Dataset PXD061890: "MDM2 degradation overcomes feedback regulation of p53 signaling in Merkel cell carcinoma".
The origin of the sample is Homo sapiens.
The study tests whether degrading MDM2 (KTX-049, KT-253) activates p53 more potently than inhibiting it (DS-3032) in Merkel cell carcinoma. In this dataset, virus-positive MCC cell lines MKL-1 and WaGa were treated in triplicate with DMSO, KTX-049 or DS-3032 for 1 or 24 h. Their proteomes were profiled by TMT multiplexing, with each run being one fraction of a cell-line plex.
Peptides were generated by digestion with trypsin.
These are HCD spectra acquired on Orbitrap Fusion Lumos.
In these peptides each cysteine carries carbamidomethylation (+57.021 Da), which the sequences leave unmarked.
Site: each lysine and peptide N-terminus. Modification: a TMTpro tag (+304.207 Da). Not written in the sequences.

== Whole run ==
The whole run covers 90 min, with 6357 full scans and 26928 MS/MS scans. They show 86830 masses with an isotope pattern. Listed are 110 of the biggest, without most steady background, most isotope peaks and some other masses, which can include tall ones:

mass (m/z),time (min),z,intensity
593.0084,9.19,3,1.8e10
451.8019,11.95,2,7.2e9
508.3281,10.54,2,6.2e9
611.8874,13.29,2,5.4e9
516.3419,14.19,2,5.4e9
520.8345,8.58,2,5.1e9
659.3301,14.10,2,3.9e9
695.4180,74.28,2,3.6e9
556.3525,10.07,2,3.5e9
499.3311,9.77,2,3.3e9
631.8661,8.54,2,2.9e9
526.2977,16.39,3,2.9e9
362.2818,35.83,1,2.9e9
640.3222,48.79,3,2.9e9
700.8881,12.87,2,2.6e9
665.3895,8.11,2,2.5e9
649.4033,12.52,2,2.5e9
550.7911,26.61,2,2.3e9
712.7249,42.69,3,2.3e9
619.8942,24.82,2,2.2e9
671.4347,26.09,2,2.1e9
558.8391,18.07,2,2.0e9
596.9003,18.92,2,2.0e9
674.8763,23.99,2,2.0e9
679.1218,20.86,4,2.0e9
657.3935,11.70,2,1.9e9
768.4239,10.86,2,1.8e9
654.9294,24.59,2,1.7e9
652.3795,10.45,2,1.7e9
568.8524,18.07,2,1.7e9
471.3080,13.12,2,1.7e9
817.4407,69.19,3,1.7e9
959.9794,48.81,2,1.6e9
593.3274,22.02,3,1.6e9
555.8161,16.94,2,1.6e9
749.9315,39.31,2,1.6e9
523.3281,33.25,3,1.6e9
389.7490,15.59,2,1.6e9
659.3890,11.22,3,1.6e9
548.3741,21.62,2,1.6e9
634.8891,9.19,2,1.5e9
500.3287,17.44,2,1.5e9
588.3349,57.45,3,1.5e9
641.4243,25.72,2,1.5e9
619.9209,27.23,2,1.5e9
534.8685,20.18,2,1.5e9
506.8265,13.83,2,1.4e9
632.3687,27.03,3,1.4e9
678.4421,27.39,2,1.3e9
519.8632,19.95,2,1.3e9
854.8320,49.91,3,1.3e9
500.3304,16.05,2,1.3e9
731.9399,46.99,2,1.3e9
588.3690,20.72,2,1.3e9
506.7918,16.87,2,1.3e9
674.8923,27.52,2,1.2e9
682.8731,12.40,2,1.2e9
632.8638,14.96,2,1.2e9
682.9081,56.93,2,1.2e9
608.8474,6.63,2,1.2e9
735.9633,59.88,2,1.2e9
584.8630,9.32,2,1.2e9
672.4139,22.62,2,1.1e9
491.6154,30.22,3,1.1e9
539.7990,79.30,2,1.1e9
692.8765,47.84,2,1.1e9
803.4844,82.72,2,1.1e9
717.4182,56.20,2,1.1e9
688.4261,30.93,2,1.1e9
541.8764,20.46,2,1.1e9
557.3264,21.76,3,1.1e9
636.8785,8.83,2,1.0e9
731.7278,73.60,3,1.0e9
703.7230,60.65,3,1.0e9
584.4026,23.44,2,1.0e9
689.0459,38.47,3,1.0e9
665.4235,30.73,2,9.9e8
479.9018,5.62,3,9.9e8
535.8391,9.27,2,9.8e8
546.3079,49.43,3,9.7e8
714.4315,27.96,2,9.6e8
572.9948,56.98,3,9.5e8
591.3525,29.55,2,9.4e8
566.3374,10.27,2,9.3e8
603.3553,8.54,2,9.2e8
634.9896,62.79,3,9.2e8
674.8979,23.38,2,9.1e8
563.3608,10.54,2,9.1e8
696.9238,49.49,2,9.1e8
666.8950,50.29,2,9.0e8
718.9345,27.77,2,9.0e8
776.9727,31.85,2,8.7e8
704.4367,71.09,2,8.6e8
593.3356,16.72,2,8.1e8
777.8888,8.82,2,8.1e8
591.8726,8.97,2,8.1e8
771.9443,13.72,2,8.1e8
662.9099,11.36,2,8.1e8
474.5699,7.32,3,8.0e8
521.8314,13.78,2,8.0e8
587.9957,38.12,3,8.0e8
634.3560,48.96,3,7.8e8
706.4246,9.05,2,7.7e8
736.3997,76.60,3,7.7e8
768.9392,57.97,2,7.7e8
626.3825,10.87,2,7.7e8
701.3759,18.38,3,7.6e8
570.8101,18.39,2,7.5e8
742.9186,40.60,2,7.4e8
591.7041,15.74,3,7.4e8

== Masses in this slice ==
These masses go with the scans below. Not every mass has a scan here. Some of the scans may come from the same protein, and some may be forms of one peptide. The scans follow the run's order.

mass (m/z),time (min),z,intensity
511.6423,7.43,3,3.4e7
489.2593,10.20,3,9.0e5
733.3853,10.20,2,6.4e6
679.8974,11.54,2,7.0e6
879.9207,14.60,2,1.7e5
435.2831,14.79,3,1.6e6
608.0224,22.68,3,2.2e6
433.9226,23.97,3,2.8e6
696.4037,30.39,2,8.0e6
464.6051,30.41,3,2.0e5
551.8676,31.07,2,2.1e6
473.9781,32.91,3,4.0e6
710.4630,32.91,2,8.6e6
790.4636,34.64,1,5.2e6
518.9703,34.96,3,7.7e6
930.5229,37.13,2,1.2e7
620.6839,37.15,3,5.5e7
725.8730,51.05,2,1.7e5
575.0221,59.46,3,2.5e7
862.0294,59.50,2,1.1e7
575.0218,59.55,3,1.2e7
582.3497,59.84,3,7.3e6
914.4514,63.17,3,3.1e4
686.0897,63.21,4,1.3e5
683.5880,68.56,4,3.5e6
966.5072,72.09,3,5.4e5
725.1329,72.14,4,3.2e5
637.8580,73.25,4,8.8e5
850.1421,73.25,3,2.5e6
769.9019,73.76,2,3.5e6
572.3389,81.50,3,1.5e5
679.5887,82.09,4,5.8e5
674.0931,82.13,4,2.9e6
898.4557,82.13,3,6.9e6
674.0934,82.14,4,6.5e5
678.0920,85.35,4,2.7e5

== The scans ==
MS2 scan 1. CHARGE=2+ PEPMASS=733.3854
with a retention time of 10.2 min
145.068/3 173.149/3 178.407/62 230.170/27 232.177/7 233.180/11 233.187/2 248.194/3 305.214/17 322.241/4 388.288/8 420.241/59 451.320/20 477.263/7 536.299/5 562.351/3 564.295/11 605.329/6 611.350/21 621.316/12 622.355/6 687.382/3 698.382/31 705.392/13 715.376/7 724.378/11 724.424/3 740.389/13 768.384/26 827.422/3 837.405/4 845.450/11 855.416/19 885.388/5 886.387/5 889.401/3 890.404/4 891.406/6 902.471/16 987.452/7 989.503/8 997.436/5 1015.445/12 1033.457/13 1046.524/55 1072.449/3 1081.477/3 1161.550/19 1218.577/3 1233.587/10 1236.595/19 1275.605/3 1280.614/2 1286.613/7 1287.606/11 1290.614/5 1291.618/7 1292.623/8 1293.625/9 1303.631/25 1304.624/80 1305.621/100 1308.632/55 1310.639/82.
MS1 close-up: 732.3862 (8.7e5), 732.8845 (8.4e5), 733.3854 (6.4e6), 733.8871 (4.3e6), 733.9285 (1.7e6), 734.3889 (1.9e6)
Top candidate: DGSGFSCK
Confidence in the match: 0.99
Protein: DmX-like protein 2 (DMXL2, Q8TDJ6)
Peak labels: y1 at 451.320, y2 at 611.350, y3 at 698.382, y4 at 845.450, y5 at 902.471, y6 at 989.503, y7 at 1046.524, b1 at 420.241, b2 at 477.263, b3 at 564.295, b4 at 621.316, b5 at 768.384, b6 at 855.416, b7 at 1015.445, b6-H2O at 837.405, b7-H2O at 997.436, a3 at 536.299, a5 at 740.389, a6 at 827.422, a7 at 987.452, parent-H2O 2+ at 724.378, whole tag at 305.214

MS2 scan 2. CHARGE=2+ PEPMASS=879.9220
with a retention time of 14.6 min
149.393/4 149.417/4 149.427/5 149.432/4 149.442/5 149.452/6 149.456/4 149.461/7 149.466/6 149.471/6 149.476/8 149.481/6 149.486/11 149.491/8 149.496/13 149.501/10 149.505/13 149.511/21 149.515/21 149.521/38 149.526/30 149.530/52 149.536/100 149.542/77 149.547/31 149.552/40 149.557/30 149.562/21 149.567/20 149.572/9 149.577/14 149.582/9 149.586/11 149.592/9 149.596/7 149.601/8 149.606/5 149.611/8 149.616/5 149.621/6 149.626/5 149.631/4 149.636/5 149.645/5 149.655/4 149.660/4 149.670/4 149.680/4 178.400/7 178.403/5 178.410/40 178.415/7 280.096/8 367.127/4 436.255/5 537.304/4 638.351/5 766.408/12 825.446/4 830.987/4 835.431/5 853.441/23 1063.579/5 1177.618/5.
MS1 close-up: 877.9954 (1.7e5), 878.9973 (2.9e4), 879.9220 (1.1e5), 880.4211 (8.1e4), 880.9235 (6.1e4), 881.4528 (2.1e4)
Top candidate: MTTQSPLNQSSM[Oxidation]N
Confidence in the match: 0.90
Protein: Stalled ribosome sensor GCN1 (GCN1, Q92616)
Peak labels: y2 at 280.096, y3 at 367.127, b1 at 436.255, b2 at 537.304, b3 at 638.351, b4 at 766.408, b5 at 853.441, b7 at 1063.579, b8 at 1177.618, b5-H2O at 835.431, a5 at 825.446

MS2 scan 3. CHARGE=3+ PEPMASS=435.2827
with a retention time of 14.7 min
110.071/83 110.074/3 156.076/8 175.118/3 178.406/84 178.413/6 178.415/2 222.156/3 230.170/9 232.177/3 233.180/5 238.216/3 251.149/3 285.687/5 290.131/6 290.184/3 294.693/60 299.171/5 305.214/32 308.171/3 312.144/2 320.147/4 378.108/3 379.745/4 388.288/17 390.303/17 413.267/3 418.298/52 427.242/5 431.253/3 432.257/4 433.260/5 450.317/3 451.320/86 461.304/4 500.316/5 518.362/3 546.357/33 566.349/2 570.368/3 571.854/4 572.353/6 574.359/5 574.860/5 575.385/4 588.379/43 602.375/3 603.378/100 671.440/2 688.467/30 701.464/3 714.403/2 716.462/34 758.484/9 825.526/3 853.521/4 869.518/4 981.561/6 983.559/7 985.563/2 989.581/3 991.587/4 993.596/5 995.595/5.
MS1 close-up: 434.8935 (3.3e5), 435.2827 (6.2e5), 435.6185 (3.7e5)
Top candidate: GLAGLHK
Confidence in the match: 0.60
Peak labels: y1 at 451.320, y2 at 588.379, y2 2+ at 294.693, y3 at 701.464, y4 at 758.484, y4 2+ at 379.745, b3 at 546.357, b4 at 603.378, b5 at 716.462, b6 at 853.521, y2-H2O at 570.368, a3 at 518.362, a4 at 575.385, a5 at 688.467, a6 at 825.526, internal LH at 251.149, internal GLH at 308.171, imm H at 110.071, whole tag at 305.214

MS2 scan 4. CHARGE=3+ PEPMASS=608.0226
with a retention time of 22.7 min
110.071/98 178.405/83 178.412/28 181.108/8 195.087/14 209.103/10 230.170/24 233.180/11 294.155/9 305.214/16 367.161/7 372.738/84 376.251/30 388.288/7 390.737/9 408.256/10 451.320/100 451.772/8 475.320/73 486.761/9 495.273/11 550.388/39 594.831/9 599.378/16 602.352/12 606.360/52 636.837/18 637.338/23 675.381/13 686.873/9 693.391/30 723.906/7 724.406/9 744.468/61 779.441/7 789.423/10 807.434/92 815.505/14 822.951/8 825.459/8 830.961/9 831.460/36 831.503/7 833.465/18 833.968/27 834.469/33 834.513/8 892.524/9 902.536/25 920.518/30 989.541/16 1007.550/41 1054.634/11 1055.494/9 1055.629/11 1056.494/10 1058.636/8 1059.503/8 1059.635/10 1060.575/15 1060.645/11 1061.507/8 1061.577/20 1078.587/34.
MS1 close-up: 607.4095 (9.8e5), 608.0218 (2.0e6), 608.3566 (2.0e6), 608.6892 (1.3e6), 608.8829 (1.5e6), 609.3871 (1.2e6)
Top candidate: AVMSNLSAHGVK
Confidence in the match: 0.99
Protein: Stalled ribosome sensor GCN1 (GCN1, Q92616)
Peak labels: y1 at 451.320, y2 at 550.388, y4 at 744.468, y4 2+ at 372.738, y5 at 815.505, y5 2+ at 408.256, y6 at 902.536, y6 2+ at 451.772, y11 2+ at 723.906, b1 at 376.251, b2 at 475.320, b3 at 606.360, b4 at 693.391, b5 at 807.434, b6 at 920.518, b7 at 1007.550, b8 at 1078.587, b10 2+ at 636.837, b4-H2O at 675.381, b5-H2O at 789.423, b7-H2O at 989.541, b8-H2O at 1060.575, a5 at 779.441, a6 at 892.524, parent-NH3 3+ at 602.352, internal AH-CO at 181.108, internal HG at 195.087, internal AH at 209.103, internal HGV at 294.155, imm H at 110.071, whole tag at 305.214, b10 2+ isotope at 637.338, y11 2+ isotope at 724.406, b8-H2O isotope at 1061.577

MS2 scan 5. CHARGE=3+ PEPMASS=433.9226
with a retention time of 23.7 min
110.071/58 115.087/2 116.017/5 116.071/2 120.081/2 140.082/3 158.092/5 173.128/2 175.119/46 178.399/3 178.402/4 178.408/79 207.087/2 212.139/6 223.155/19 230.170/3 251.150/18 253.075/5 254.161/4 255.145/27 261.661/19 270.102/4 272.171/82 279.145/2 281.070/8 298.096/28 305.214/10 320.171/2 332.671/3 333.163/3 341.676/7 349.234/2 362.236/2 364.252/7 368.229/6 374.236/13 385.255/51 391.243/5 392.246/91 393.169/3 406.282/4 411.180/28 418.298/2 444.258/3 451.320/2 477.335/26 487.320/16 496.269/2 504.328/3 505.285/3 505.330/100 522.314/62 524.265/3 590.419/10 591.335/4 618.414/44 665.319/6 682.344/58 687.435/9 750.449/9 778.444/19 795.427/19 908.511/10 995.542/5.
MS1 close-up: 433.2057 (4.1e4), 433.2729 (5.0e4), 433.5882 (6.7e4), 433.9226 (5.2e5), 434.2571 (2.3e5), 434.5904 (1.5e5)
Top candidate: SLLCHLPR
Confidence in the match: 0.99
Protein: Probable ATP-dependent RNA helicase DDX56 (DDX56, Q9NY93)
Peak labels: y1 at 175.119, y2 at 272.171, y3 at 385.255, y4 at 522.314, y4 2+ at 261.661, y5 at 682.344, y5 2+ at 341.676, y6 at 795.427, y7 at 908.511, b1 at 392.246, b2 at 505.330, b3 at 618.414, b4 at 778.444, y1-NH3 at 158.092, y2-H2O at 254.161, y2-NH3 at 255.145, y3-NH3 at 368.229, y4-NH3 at 505.285, y5-NH3 at 665.319, y5-NH3 2+ at 333.163, b2-H2O at 487.320, a1 at 364.252, a2 at 477.335, a3 at 590.419, a4 at 750.449, internal HL-CO at 223.155, internal HL at 251.150, internal CH-CO at 270.102, internal CH at 298.096, internal LCH at 411.180, internal LLCH at 524.265, imm H at 110.071, whole tag at 305.214

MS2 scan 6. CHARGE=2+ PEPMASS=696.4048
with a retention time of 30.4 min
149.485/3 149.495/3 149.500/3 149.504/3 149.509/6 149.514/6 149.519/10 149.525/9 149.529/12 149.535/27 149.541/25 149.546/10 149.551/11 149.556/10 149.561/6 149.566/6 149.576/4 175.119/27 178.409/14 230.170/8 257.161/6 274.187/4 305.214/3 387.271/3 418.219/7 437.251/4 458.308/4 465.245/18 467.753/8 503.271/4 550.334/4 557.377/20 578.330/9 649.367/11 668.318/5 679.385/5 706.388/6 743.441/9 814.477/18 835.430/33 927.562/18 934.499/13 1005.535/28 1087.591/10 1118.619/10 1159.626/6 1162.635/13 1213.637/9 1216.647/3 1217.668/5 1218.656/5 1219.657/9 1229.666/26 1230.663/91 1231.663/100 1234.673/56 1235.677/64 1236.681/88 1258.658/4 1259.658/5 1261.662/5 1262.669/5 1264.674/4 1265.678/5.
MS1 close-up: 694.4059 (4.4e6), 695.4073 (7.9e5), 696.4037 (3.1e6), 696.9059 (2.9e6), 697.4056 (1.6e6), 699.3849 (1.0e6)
Top candidate: CIAGEVAIVR
Confidence in the match: 0.99
Protein: DmX-like protein 2 (DMXL2, Q8TDJ6)
Peak labels: y1 at 175.119, y2 at 274.187, y3 at 387.271, y4 at 458.308, y5 at 557.377, y7 at 743.441, y8 at 814.477, y9 at 927.562, b1 at 465.245, b2 at 578.330, b3 at 649.367, b4 at 706.388, b5 at 835.430, b6 at 934.499, b7 at 1005.535, b8 at 1118.619, y2-NH3 at 257.161, a1 at 437.251, a2 at 550.334, whole tag at 305.214

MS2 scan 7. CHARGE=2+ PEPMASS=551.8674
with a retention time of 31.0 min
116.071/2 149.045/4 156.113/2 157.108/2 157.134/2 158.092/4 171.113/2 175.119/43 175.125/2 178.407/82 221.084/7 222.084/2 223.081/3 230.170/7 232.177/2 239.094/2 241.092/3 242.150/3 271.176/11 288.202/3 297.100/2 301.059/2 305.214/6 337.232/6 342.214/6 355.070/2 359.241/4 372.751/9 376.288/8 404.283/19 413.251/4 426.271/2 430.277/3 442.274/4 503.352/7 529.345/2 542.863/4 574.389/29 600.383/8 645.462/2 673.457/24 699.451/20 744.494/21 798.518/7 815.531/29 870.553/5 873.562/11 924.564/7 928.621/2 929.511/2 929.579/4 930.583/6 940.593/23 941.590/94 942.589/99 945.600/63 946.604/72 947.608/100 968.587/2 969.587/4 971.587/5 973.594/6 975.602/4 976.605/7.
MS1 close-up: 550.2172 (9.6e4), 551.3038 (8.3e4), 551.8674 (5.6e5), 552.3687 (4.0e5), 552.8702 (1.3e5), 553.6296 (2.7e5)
Top candidate: VVAVAALR
Confidence in the match: 0.99
Protein: BLOC-2 complex member HPS6 (HPS6, Q86YV9)
Peak labels: y1 at 175.119, y2 at 288.202, y3 at 359.241, y4 at 430.277, y5 at 529.345, y6 at 600.383, y7 at 699.451, b1 at 404.283, b2 at 503.352, b3 at 574.389, b4 at 673.457, b5 at 744.494, b6 at 815.531, b7 at 928.621, y1-H2O at 157.108, y1-NH3 at 158.092, y2-NH3 at 271.176, y3-NH3 at 342.214, y4-NH3 at 413.251, a1 at 376.288, a4 at 645.462, parent-H2O 2+ at 542.863, internal AVA at 242.150, whole tag at 305.214

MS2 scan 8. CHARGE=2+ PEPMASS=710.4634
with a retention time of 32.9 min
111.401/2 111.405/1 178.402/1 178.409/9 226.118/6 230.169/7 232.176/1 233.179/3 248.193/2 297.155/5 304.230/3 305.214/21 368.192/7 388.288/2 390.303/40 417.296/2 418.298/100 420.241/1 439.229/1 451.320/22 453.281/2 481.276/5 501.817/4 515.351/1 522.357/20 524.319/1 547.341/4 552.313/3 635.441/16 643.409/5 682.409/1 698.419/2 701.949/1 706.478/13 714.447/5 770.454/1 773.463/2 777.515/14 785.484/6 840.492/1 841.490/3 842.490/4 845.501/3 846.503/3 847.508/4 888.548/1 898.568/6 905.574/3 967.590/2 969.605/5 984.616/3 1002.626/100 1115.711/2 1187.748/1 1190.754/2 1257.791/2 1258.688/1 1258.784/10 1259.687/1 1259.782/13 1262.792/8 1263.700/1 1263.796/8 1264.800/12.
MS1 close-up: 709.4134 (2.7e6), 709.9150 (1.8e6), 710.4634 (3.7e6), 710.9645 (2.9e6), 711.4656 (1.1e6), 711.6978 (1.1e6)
Top candidate: IPQAALAK
Confidence in the match: 0.99
Protein: Protein PAT1 homolog 1 (PATL1, Q86TB9)
Peak labels: y1 at 451.320, y2 at 522.357, y3 at 635.441, y4 at 706.478, y5 at 777.515, y6 at 905.574, y7 at 1002.626, y7 2+ at 501.817, b1 at 418.298, b2 at 515.351, b3 at 643.409, b4 at 714.447, b5 at 785.484, b6 at 898.568, b7 at 969.605, y6-NH3 at 888.548, a1 at 390.303, parent-NH3 2+ at 701.949, internal PQ at 226.118, internal PQA at 297.155, internal PQAA at 368.192, internal PQAAL at 481.276, internal PQAALA at 552.313, whole tag at 305.214

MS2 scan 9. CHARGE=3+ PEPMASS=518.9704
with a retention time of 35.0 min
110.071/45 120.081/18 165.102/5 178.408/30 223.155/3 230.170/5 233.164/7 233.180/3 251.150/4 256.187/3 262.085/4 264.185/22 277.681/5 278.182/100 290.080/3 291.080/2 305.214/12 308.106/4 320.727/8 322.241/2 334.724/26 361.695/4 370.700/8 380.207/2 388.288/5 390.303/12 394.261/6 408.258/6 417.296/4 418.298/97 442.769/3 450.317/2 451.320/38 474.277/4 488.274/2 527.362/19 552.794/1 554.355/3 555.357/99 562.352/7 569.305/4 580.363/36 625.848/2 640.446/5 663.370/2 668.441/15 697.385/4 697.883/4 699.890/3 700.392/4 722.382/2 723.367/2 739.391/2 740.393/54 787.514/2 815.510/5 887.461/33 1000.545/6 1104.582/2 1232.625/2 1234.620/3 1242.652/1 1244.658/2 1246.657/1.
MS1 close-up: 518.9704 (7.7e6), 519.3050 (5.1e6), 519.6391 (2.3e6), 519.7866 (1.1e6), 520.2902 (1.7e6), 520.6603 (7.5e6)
Top candidate: LHLFCEK
Confidence in the match: 0.99
Protein: E3 ubiquitin-protein ligase TRIM21 (TRIM21, P19474)
Peak labels: y1 at 451.320, y2 at 580.363, y3 at 740.393, y3 2+ at 370.700, y4 at 887.461, y5 at 1000.545, y6 2+ at 569.305, b1 at 418.298, b2 at 555.357, b2 2+ at 278.182, b3 at 668.441, b3 2+ at 334.724, b4 at 815.510, b4 2+ at 408.258, b5 2+ at 488.274, b6 at 1104.582, b6 2+ at 552.794, y2-H2O at 562.352, y3-H2O at 722.382, y3-NH3 at 723.367, y3-H2O 2+ at 361.695, a1 at 390.303, a2 at 527.362, a3 at 640.446, a4 at 787.514, internal HL-CO at 223.155, internal HL at 251.150, internal CE-CO at 262.085, internal CE at 290.080, internal FC at 308.106, imm H at 110.071, imm F at 120.081, whole tag at 305.214

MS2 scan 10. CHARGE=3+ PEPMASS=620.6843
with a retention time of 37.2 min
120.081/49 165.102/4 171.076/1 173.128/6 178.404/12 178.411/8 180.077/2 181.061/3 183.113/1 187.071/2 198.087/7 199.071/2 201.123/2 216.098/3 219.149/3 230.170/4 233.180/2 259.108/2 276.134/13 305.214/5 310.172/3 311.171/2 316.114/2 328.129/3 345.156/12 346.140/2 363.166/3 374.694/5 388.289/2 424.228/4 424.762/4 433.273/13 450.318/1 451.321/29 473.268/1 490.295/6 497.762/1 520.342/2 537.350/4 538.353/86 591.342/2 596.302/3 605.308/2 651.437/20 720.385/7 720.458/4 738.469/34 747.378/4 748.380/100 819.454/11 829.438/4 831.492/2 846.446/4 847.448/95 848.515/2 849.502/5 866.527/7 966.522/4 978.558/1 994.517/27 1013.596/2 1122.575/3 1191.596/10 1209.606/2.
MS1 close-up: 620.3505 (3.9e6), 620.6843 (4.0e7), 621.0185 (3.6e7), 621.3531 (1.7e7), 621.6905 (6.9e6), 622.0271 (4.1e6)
Top candidate: QGEEVFQSLSK
Confidence in the match: 0.99
Protein: Stalled ribosome sensor GCN1 (GCN1, Q92616)
Peak labels: y1 at 451.321, y2 at 538.353, y3 at 651.437, y4 at 738.469, y5 at 866.527, y6 at 1013.596, b1 at 433.273, b2 at 490.295, b4 at 748.380, b5 at 847.448, b6 at 994.517, b7 at 1122.575, b8 at 1209.606, y2-H2O at 520.342, y4-H2O at 720.458, y5-H2O at 848.515, y5-NH3 at 849.502, y5-H2O 2+ at 424.762, b2-NH3 at 473.268, b5-H2O at 829.438, b8-H2O at 1191.596, a3 at 591.342, a4 at 720.385, a5 at 819.454, a6 at 966.522, internal SL-CO at 173.128, internal SL-H2O at 183.113, internal GE at 187.071, internal QS-H2O at 198.087, internal SL at 201.123, internal QS at 216.098, internal FQ at 276.134, internal GEE at 316.114, internal FQS-H2O at 345.156, internal FQS at 363.166, imm F at 120.081, whole tag at 305.214

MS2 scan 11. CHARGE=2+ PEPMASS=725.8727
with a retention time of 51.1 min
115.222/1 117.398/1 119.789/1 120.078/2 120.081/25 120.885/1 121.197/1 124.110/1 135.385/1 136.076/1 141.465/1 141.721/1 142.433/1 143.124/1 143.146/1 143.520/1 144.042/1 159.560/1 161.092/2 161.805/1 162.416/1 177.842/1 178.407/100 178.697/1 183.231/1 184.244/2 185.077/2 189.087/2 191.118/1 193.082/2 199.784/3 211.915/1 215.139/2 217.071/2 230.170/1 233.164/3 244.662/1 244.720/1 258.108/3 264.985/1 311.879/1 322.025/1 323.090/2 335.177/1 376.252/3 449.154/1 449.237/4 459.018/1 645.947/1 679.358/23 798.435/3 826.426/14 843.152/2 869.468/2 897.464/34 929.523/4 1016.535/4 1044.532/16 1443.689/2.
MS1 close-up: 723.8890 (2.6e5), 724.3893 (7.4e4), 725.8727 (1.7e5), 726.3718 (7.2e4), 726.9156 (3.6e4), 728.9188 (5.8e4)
Top candidate: ATSDFAFITSS
Confidence in the match: 0.99
Protein: DmX-like protein 2 (DMXL2, Q8TDJ6)
Peak labels: y2 at 193.082, b1 at 376.252, b4 at 679.358, b5 at 826.426, b6 at 897.464, b7 at 1044.532, a5 at 798.435, a6 at 869.468, a7 at 1016.535, internal FITS at 449.237, imm F at 120.081

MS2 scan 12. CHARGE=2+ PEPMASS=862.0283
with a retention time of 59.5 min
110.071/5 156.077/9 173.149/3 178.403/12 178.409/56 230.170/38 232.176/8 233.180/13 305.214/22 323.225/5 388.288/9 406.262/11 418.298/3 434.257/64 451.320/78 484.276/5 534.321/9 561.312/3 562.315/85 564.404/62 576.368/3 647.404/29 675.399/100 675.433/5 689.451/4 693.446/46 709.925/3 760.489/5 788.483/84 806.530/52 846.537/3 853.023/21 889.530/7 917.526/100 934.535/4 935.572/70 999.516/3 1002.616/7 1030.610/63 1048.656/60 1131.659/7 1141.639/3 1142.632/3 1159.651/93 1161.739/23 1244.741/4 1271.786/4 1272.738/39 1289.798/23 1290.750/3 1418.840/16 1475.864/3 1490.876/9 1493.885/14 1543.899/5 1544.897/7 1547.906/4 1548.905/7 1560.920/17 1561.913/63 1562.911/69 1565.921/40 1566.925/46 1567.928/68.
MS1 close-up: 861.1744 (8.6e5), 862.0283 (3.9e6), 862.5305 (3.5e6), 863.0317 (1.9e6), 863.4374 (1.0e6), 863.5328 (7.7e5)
Top candidate: EQIIELELK
Confidence in the match: 0.99
Protein: Stalled ribosome sensor GCN1 (GCN1, Q92616)
Peak labels: y1 at 451.320, y2 at 564.404, y3 at 693.446, y4 at 806.530, y5 at 935.572, y6 at 1048.656, y7 at 1161.739, y8 at 1289.798, b1 at 434.257, b2 at 562.315, b3 at 675.399, b4 at 788.483, b5 at 917.526, b6 at 1030.610, b7 at 1159.651, b8 at 1272.738, y3-H2O at 675.433, y8-H2O at 1271.786, b7-H2O at 1141.639, b7-NH3 at 1142.632, a1 at 406.262, a2 at 534.321, a3 at 647.404, a4 at 760.489, a5 at 889.530, a6 at 1002.616, a7 at 1131.659, a8 at 1244.741, parent-H2O 2+ at 853.023, internal QIIE at 484.276, whole tag at 305.214

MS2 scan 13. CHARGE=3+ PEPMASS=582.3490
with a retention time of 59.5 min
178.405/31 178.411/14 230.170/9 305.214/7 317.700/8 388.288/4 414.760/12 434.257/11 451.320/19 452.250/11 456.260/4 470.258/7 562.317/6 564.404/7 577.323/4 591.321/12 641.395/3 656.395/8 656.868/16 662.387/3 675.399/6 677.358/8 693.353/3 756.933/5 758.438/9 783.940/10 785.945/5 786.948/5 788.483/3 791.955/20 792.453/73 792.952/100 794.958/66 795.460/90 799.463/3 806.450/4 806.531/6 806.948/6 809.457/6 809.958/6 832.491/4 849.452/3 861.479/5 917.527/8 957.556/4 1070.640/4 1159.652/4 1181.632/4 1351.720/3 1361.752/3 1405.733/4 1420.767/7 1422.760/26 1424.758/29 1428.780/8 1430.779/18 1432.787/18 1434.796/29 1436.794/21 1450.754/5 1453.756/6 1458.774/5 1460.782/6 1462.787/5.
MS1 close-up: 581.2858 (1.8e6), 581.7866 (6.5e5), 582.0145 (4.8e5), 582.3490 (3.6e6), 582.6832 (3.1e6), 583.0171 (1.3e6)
Top candidate: EQIIELELK + a sodium ion in place of a proton (+21.982 Da) (site open)
Confidence in the match: 0.40
Protein: Stalled ribosome sensor GCN1 (GCN1, Q92616), if the peptide is right
Peak labels: y1 at 451.320, y2 at 564.404, y4 2+ at 414.760, y5 at 957.556, y6 at 1070.640, y8 2+ at 656.395, b1 at 434.257, b2 at 562.317, b3 at 675.399, b4 at 788.483, b5 at 917.527, b7 at 1181.632, whole tag at 305.214

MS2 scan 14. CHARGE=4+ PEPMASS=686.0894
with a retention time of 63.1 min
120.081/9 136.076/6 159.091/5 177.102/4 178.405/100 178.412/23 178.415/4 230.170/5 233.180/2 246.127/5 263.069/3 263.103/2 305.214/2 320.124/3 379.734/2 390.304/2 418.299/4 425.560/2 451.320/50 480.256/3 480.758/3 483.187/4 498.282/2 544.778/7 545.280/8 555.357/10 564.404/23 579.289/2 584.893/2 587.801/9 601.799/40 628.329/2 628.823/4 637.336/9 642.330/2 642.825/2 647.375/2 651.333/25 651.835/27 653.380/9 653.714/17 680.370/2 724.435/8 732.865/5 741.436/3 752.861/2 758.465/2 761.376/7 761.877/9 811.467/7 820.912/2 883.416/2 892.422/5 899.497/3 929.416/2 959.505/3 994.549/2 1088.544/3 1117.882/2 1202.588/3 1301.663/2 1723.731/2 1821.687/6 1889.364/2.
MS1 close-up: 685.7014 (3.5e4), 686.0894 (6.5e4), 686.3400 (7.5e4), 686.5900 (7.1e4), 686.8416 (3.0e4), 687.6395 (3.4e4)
Top candidate: IHWW[Dioxidation]ENVYGFDM[Oxidation]SCIK
Confidence in the match: 0.85
Protein: Protein arginine N-methyltransferase 1 (PRMT1, Q99873)
Peak labels: y1 at 451.320, y2 at 564.404, y3 at 724.435, y4 at 811.467, b1 at 418.299, b2 at 555.357, b3 at 741.436, b4 at 959.505, b4 2+ at 480.256, b5 at 1088.544, b5 2+ at 544.778, b6 at 1202.588, b6 2+ at 601.799, b7 at 1301.663, b7 2+ at 651.333, b8 2+ at 732.865, b9 2+ at 761.376, b11 2+ at 892.422, b7-H2O 2+ at 642.330, b7-NH3 2+ at 642.825, b9-NH3 2+ at 752.861, b11-H2O 2+ at 883.416, a1 at 390.304, internal DM[Oxidation] at 263.069, internal FD at 263.103, internal GFD at 320.124, internal YGFD at 483.187, imm F at 120.081, imm Y at 136.076, imm W at 159.091, whole tag at 305.214, b4 2+ isotope at 480.758, b5 2+ isotope at 545.280, b7 2+ isotope at 651.835, b9 2+ isotope at 761.877

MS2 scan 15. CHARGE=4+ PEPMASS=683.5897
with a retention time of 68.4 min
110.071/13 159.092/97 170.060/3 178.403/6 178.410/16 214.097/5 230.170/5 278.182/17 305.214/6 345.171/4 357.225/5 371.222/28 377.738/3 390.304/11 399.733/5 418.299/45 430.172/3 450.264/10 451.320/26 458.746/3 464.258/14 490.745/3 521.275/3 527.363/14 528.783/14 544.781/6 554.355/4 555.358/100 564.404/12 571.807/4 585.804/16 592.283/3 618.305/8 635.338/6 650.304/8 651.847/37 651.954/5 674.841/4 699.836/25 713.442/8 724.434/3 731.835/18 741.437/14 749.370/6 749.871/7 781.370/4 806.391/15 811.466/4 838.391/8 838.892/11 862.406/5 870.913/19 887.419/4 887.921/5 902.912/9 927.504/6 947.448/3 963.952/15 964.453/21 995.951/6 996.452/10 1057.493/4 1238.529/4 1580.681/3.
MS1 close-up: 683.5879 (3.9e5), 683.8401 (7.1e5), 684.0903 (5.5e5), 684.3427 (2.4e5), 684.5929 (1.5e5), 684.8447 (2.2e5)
Relative to scan 14, the neutral mass is about 10.00 Da lighter. The peaks in common include scan 14's b1, b2, b3, y1, y2, y3 and y4. Moved by the same mass, divided by the ion's charge: scan 14's b11 2+ to 887.419.
Top candidate: IHWWENVYGFDM[Oxidation]SCIK with a sodium ion in place of a proton (+21.982 Da); the site is not settled
Confidence in the match: 0.90
Protein: Protein arginine N-methyltransferase 1 (PRMT1, Q99873)
Peak labels: y1 at 451.320, y2 at 564.404, y3 at 724.434, y4 at 811.466, y8 2+ at 650.304, y9 2+ at 731.835, y10 2+ at 781.370, y11 2+ at 838.391, y12 2+ at 902.912, y13 2+ at 995.951, b1 at 418.299, b2 at 555.358, b2 2+ at 278.182, b3 at 741.437, b3 2+ at 371.222, b4 2+ at 464.258, b5 2+ at 528.783, b6 2+ at 585.804, b7 2+ at 635.338, b11 2+ at 887.419, y8-CH4SO 2+ at 618.305, y9-CH4SO 2+ at 699.836, y10-CH4SO 2+ at 749.370, y11-CH4SO 2+ at 806.391, y12-CH4SO 2+ at 870.913, y13-CH4SO 2+ at 963.952, a1 at 390.304, a2 at 527.363, a3 at 713.442, internal WEN at 430.172, imm H at 110.071, imm W at 159.092, whole tag at 305.214, y10-CH4SO 2+ isotope at 749.871, y11 2+ isotope at 838.892, b11 2+ isotope at 887.921, y13-CH4SO 2+ isotope at 964.453, y13 2+ isotope at 996.452

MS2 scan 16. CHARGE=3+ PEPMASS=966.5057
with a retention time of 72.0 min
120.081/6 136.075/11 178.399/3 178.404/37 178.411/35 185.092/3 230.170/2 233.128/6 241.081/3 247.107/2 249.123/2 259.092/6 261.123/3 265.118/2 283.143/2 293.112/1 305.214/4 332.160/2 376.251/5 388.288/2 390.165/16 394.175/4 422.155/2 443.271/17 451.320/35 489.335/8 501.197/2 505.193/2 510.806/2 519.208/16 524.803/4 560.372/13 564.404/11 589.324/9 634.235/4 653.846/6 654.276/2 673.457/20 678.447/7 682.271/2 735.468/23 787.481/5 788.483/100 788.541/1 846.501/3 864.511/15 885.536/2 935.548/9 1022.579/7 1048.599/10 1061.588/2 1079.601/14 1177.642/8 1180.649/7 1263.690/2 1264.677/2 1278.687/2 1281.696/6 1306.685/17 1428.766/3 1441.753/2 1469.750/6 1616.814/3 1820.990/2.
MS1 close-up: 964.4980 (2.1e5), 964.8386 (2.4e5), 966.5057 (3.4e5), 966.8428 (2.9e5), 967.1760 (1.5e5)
Top candidate: ALALDPYEEYFTTGSAEGNIK
Confidence in the match: 0.99
Protein: DmX-like protein 2 (DMXL2, Q8TDJ6)
Peak labels: y1 at 451.320, y2 at 564.404, y3 at 678.447, y4 at 735.468, y5 at 864.511, y6 at 935.548, y7 at 1022.579, y8 at 1079.601, y9 at 1180.649, y10 at 1281.696, y11 at 1428.766, b1 at 376.251, b2 at 489.335, b3 at 560.372, b4 at 673.457, b5 at 788.483, b6 at 885.536, b7 at 1048.599, b8 at 1177.642, b9 at 1306.685, b10 at 1469.750, b11 at 1616.814, y5-H2O at 846.501, y8-H2O at 1061.588, y10-H2O at 1263.690, y10-NH3 at 1264.677, a9 at 1278.687, a10 at 1441.753, internal PY-CO at 233.128, internal EE-H2O at 241.081, internal FT at 249.123, internal EE at 259.092, internal PY at 261.123, internal YE-CO at 265.118, internal YE at 293.112, internal PYE at 390.165, internal YEE at 422.155, internal DPYE at 505.193, internal PYEE at 519.208, internal PYEEY at 682.271, imm F at 120.081, imm Y at 136.075, whole tag at 305.214

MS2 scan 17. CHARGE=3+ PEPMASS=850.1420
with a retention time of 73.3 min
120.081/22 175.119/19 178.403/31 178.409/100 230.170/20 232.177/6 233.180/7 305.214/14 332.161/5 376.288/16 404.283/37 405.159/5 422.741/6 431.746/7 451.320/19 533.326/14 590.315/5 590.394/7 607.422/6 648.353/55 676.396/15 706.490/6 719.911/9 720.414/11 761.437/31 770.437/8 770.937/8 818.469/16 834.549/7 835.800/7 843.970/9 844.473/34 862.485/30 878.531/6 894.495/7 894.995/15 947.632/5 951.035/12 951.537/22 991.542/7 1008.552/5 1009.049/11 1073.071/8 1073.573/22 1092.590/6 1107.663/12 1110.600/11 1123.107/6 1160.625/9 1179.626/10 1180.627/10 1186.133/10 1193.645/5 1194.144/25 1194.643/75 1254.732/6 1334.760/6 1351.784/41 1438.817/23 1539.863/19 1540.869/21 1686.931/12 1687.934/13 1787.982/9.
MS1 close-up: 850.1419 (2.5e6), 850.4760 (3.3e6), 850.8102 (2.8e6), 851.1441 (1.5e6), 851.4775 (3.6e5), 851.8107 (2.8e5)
Top candidate: VEDLTFTSPFCLQVKR
Confidence in the match: 0.99
Protein: Protein arginine N-methyltransferase 1 (PRMT1, Q99873)
Peak labels: y1 at 175.119, y2 at 607.422, y3 at 706.490, y4 at 834.549, y5 at 947.632, y6 at 1107.663, y7 at 1254.732, y8 at 1351.784, y8 2+ at 676.396, y9 at 1438.817, y9 2+ at 719.911, y10 at 1539.863, y10 2+ at 770.437, y11 at 1686.931, y11 2+ at 843.970, y12 at 1787.982, y12 2+ at 894.495, y13 2+ at 951.035, y14 2+ at 1008.552, y15 2+ at 1073.071, b1 at 404.283, b2 at 533.326, b3 at 648.353, b4 at 761.437, b5 at 862.485, b7 at 1110.600, y2-NH3 at 590.394, y8-NH3 at 1334.760, b6-H2O at 991.542, b7-H2O at 1092.590, b8-H2O at 1179.626, a1 at 376.288, parent-NH3 3+ at 844.473, internal SPF at 332.161, internal PFC at 405.159, imm F at 120.081, whole tag at 305.214, y9 2+ isotope at 720.414, y10 2+ isotope at 770.937, y13 2+ isotope at 951.537, y14 2+ isotope at 1009.049, b8-H2O isotope at 1180.627, y10 isotope at 1540.869, y11 isotope at 1687.934

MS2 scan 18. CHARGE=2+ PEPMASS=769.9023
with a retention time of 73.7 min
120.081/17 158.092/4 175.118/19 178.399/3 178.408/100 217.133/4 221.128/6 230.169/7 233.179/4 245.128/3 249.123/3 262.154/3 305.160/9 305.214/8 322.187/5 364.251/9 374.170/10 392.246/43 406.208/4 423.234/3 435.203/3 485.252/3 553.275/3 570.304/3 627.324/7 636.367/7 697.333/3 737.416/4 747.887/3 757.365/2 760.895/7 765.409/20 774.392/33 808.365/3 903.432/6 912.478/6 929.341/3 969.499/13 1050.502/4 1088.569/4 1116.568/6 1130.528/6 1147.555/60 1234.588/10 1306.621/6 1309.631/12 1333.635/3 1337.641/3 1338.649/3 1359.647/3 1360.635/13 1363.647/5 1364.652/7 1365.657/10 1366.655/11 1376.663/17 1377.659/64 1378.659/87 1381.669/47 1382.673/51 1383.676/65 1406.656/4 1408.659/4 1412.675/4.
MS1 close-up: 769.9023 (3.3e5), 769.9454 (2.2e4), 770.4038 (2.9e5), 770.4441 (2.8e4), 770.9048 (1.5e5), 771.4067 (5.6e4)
Top candidate: SPFEFGFTFR
Confidence in the match: 0.99
Protein: DnaJ homolog subfamily B member 6 (DNAJB6, O75190)
Peak labels: y1 at 175.118, y2 at 322.187, y3 at 423.234, y4 at 570.304, y5 at 627.324, y6 at 774.392, y7 at 903.432, y8 at 1050.502, y9 at 1147.555, b1 at 392.246, b3 at 636.367, b4 at 765.409, b5 at 912.478, b6 at 969.499, b7 at 1116.568, y1-NH3 at 158.092, y2-NH3 at 305.160, y3-NH3 at 406.208, y4-NH3 at 553.275, y6-NH3 at 757.365, y9-NH3 at 1130.528, a1 at 364.251, a4 at 737.416, a7 at 1088.569, parent-H2O 2+ at 760.895, internal PFE at 374.170, imm F at 120.081, whole tag at 305.214

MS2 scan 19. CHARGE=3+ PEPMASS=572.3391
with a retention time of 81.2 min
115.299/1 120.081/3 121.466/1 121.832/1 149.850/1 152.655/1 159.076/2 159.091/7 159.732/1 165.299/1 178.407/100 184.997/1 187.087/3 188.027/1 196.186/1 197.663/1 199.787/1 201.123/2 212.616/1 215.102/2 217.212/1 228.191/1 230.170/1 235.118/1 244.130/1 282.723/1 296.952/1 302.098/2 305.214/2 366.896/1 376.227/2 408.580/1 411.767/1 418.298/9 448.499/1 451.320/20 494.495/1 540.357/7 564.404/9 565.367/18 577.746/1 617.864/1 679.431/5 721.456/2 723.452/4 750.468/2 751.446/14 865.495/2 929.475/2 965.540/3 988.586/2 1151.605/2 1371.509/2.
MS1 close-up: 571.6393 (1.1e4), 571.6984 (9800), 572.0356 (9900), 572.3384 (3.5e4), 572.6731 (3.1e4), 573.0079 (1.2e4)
Top candidate: LFWVDADLK
Confidence in the match: 0.99
Protein: Low-density lipoprotein receptor-related protein 5 (LRP5, O75197)
Peak labels: y1 at 451.320, y2 at 564.404, y3 at 679.431, y4 at 750.468, y5 at 865.495, b1 at 418.298, b2 at 565.367, b3 at 751.446, b5 at 965.540, b7 at 1151.605, a3 at 723.452, internal DAD at 302.098, imm F at 120.081, imm W at 159.091, whole tag at 305.214

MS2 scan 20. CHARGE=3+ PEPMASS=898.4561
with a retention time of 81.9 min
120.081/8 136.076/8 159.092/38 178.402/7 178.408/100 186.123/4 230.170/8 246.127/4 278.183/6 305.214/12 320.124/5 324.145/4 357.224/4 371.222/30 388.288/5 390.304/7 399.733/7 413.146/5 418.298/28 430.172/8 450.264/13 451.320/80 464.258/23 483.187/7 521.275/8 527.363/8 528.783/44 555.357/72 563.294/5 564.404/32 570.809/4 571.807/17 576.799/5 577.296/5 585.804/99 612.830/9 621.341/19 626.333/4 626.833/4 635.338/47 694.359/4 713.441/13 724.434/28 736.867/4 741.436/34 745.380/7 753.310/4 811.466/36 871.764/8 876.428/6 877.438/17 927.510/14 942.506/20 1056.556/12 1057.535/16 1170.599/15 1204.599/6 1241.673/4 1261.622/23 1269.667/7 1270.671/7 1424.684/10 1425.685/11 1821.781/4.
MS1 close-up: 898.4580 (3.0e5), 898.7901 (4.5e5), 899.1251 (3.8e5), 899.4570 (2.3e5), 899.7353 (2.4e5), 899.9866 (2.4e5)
Against scan 15, this peptide measures about 37.98 Da lighter. The peaks in common include scan 15's b4 2+, b5 2+, b6 2+, b7 2+, y1, y2, y3 and y4.
Top candidate: IHWWENVYGFDMSCIK
Confidence in the match: 0.99
Protein: Protein arginine N-methyltransferase 1 (PRMT1, Q99873)
Peak labels: y1 at 451.320, y2 at 564.404, y3 at 724.434, y4 at 811.466, y5 at 942.506, y6 at 1057.535, y7 at 1204.599, y8 at 1261.622, y9 at 1424.684, b1 at 418.298, b2 at 555.357, b2 2+ at 278.183, b3 at 741.436, b3 2+ at 371.222, b4 at 927.510, b4 2+ at 464.258, b5 at 1056.556, b5 2+ at 528.783, b6 at 1170.599, b6 2+ at 585.804, b7 at 1269.667, b7 2+ at 635.338, b9 2+ at 745.380, b11 2+ at 876.428, b6-H2O 2+ at 576.799, b6-NH3 2+ at 577.296, b7-H2O 2+ at 626.333, b9-NH3 2+ at 736.867, a1 at 390.304, a2 at 527.363, a3 at 713.441, a7 at 1241.673, internal GFD at 320.124, internal HW at 324.145, internal WEN at 430.172, internal YGFD at 483.187, imm F at 120.081, imm Y at 136.076, imm W at 159.092, whole tag at 305.214, b7-H2O 2+ isotope at 626.833, b7 isotope at 1270.671, y9 isotope at 1425.685

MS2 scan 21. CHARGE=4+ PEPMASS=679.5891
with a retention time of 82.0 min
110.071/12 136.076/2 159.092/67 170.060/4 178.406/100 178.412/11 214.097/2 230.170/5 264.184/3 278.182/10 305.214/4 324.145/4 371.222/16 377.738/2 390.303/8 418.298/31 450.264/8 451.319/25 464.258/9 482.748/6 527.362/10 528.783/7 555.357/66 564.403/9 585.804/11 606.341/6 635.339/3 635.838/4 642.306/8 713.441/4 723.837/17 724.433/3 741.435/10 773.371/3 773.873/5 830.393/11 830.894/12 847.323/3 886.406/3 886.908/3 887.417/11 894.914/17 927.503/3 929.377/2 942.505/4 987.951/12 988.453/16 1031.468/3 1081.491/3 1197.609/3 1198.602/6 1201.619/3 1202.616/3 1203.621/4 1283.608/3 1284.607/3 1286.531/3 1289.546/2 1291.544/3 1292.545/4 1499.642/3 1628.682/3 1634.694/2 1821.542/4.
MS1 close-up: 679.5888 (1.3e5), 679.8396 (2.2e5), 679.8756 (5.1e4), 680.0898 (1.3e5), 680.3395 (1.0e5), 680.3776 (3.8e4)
Compared with scan 15, the neutral mass is about 16.00 Da lighter. The peaks in common include that scan's b4 2+, b5 2+, b6 2+, b7 2+, b11 2+, y1, y2 and y3. Moved by the same mass, divided by the ion's charge: scan 15's y8 2+ to 642.306, y9 2+ to 723.837, y10 2+ to 773.371, y11 2+ to 830.393, y12 2+ to 894.914.
Top candidate: IHWWENVYGFDMSCIK, carrying a sodium ion in place of a proton (+21.982 Da) at an undetermined site
Confidence in the match: 0.90
Protein: Protein arginine N-methyltransferase 1 (PRMT1, Q99873)
Peak labels: y1 at 451.319, y2 at 564.403, y3 at 724.433, y5 at 942.505, y8 at 1283.608, y8 2+ at 642.306, y9 2+ at 723.837, y10 2+ at 773.371, y11 2+ at 830.393, y12 2+ at 894.914, y13 2+ at 987.951, b1 at 418.298, b2 at 555.357, b2 2+ at 278.182, b3 at 741.435, b3 2+ at 371.222, b4 2+ at 464.258, b5 2+ at 528.783, b6 2+ at 585.804, b7 2+ at 635.339, b11 2+ at 887.417, y12-NH3 2+ at 886.406, a1 at 390.303, a2 at 527.362, a3 at 713.441, internal HW at 324.145, imm H at 110.071, imm Y at 136.076, imm W at 159.092, whole tag at 305.214, b7 2+ isotope at 635.838, y10 2+ isotope at 773.873, y11 2+ isotope at 830.894, y12-NH3 2+ isotope at 886.908, y13 2+ isotope at 988.453, y8 isotope at 1284.607

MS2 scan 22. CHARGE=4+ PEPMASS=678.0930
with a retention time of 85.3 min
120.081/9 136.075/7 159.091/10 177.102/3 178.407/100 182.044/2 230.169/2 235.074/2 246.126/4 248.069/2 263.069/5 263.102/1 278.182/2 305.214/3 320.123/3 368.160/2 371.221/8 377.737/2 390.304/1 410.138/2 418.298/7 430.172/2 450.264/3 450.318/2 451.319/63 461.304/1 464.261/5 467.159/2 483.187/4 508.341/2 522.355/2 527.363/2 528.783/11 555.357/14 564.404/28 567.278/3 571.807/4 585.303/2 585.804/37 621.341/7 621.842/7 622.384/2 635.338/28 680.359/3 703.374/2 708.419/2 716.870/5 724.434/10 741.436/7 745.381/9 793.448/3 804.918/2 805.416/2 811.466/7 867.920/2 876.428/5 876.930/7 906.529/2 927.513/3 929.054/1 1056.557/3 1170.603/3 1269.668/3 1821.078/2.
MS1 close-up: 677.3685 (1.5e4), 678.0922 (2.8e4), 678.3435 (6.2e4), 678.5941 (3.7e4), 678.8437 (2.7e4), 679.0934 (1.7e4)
Relative to scan 20, the neutral mass is about 16.00 Da heavier. The peaks in common include scan 20's b7, b7 2+, b9 2+, b11 2+, y1, y2, y3 and y4.
Top candidate: IHWWENVYGFDM[Oxidation]SCIK
Confidence in the match: 0.99
Protein: Protein arginine N-methyltransferase 1 (PRMT1, Q99873)
Peak labels: y1 at 451.319, y2 at 564.404, y3 at 724.434, y4 at 811.466, b1 at 418.298, b2 at 555.357, b2 2+ at 278.182, b3 at 741.436, b3 2+ at 371.221, b4 at 927.513, b4 2+ at 464.261, b5 at 1056.557, b5 2+ at 528.783, b6 at 1170.603, b6 2+ at 585.804, b7 at 1269.668, b7 2+ at 635.338, b8 2+ at 716.870, b9 2+ at 745.381, b11 2+ at 876.428, y4-H2O at 793.448, b11-NH3 2+ at 867.920, a1 at 390.304, a2 at 527.363, internal M[Oxidation]S at 235.074, internal SC at 248.069, internal DM[Oxidation] at 263.069, internal FD at 263.102, internal GFD at 320.123, internal YGF at 368.160, internal FDM[Oxidation] at 410.138, internal WEN at 430.172, internal GFDM[Oxidation] at 467.159, internal YGFD at 483.187, imm F at 120.081, imm Y at 136.075, imm W at 159.091, whole tag at 305.214, b11 2+ isotope at 876.930

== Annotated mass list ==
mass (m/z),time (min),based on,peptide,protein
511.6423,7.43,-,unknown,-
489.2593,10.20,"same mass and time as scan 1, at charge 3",DGSGFSCK,DMXL2
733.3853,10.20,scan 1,DGSGFSCK,DMXL2
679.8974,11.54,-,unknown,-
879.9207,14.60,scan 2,MTTQSPLNQSSM[Oxidation]N,GCN1
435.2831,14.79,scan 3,GLAGLHK (uncertain),-
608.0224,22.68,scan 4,AVMSNLSAHGVK,GCN1
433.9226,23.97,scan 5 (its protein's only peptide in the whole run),SLLCHLPR,DDX56 (rests on one peptide)
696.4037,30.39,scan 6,CIAGEVAIVR,DMXL2
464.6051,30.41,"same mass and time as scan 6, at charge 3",CIAGEVAIVR,DMXL2
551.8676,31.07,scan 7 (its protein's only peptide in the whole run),VVAVAALR,HPS6 (rests on one peptide)
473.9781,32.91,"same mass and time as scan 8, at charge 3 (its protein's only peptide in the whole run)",IPQAALAK,PATL1 (rests on one peptide)
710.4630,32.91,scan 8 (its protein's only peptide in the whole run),IPQAALAK,PATL1 (rests on one peptide)
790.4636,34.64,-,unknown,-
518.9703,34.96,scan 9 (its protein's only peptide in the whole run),LHLFCEK,TRIM21 (rests on one peptide)
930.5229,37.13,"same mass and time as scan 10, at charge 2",QGEEVFQSLSK,GCN1
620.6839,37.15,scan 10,QGEEVFQSLSK,GCN1
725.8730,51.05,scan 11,ATSDFAFITSS,DMXL2
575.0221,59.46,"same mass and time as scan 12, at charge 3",EQIIELELK,GCN1
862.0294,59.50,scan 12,EQIIELELK,GCN1
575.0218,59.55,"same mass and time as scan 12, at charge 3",EQIIELELK,GCN1
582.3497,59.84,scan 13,EQIIELELK with a sodium ion in place of a proton (+21.982 Da); the site is not settled (only a guess),"GCN1, if the peptide is right"
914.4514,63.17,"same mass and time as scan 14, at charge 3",IHWW[Dioxidation]ENVYGFDM[Oxidation]SCIK,PRMT1
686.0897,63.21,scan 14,IHWW[Dioxidation]ENVYGFDM[Oxidation]SCIK,PRMT1
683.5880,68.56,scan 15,"IHWWENVYGFDM[Oxidation]SCIK plus a sodium ion in place of a proton (+21.982 Da), site not determined",PRMT1
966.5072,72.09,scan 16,ALALDPYEEYFTTGSAEGNIK,DMXL2
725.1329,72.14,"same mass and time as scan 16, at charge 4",ALALDPYEEYFTTGSAEGNIK,DMXL2
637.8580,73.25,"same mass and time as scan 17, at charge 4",VEDLTFTSPFCLQVKR,PRMT1
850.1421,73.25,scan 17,VEDLTFTSPFCLQVKR,PRMT1
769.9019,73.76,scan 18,SPFEFGFTFR,DNAJB6
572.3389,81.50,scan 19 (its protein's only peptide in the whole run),LFWVDADLK,LRP5 (rests on one peptide)
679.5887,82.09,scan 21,IHWWENVYGFDMSCIK + a sodium ion in place of a proton (+21.982 Da) (site open),PRMT1
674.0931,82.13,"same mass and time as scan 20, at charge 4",IHWWENVYGFDMSCIK,PRMT1
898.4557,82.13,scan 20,IHWWENVYGFDMSCIK,PRMT1
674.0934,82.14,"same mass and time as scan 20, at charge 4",IHWWENVYGFDMSCIK,PRMT1
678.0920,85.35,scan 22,IHWWENVYGFDM[Oxidation]SCIK,PRMT1

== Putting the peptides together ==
- Scans 1, 6, 11 and 16: 4 peptides of DmX-like protein 2 (DMXL2, Q8TDJ6). These scans cover residues 1374-1383, 1782-1789, 2854-2864 and 2947-2967 of its 3036 residues.
- Scans 2, 4, 10 and 12: 4 peptides of Stalled ribosome sensor GCN1 (GCN1, Q92616). These scans cover residues 713-725, 803-811, 1485-1496 and 2624-2634 of its 2671 residues. Scan 13 may belong here too.
- Scans 14, 15, 17, 20, 21 and 22: 2 peptides of Protein arginine N-methyltransferase 1 (PRMT1, Q99873). These scans cover residues 213-228 and 262-277 of its 371 residues.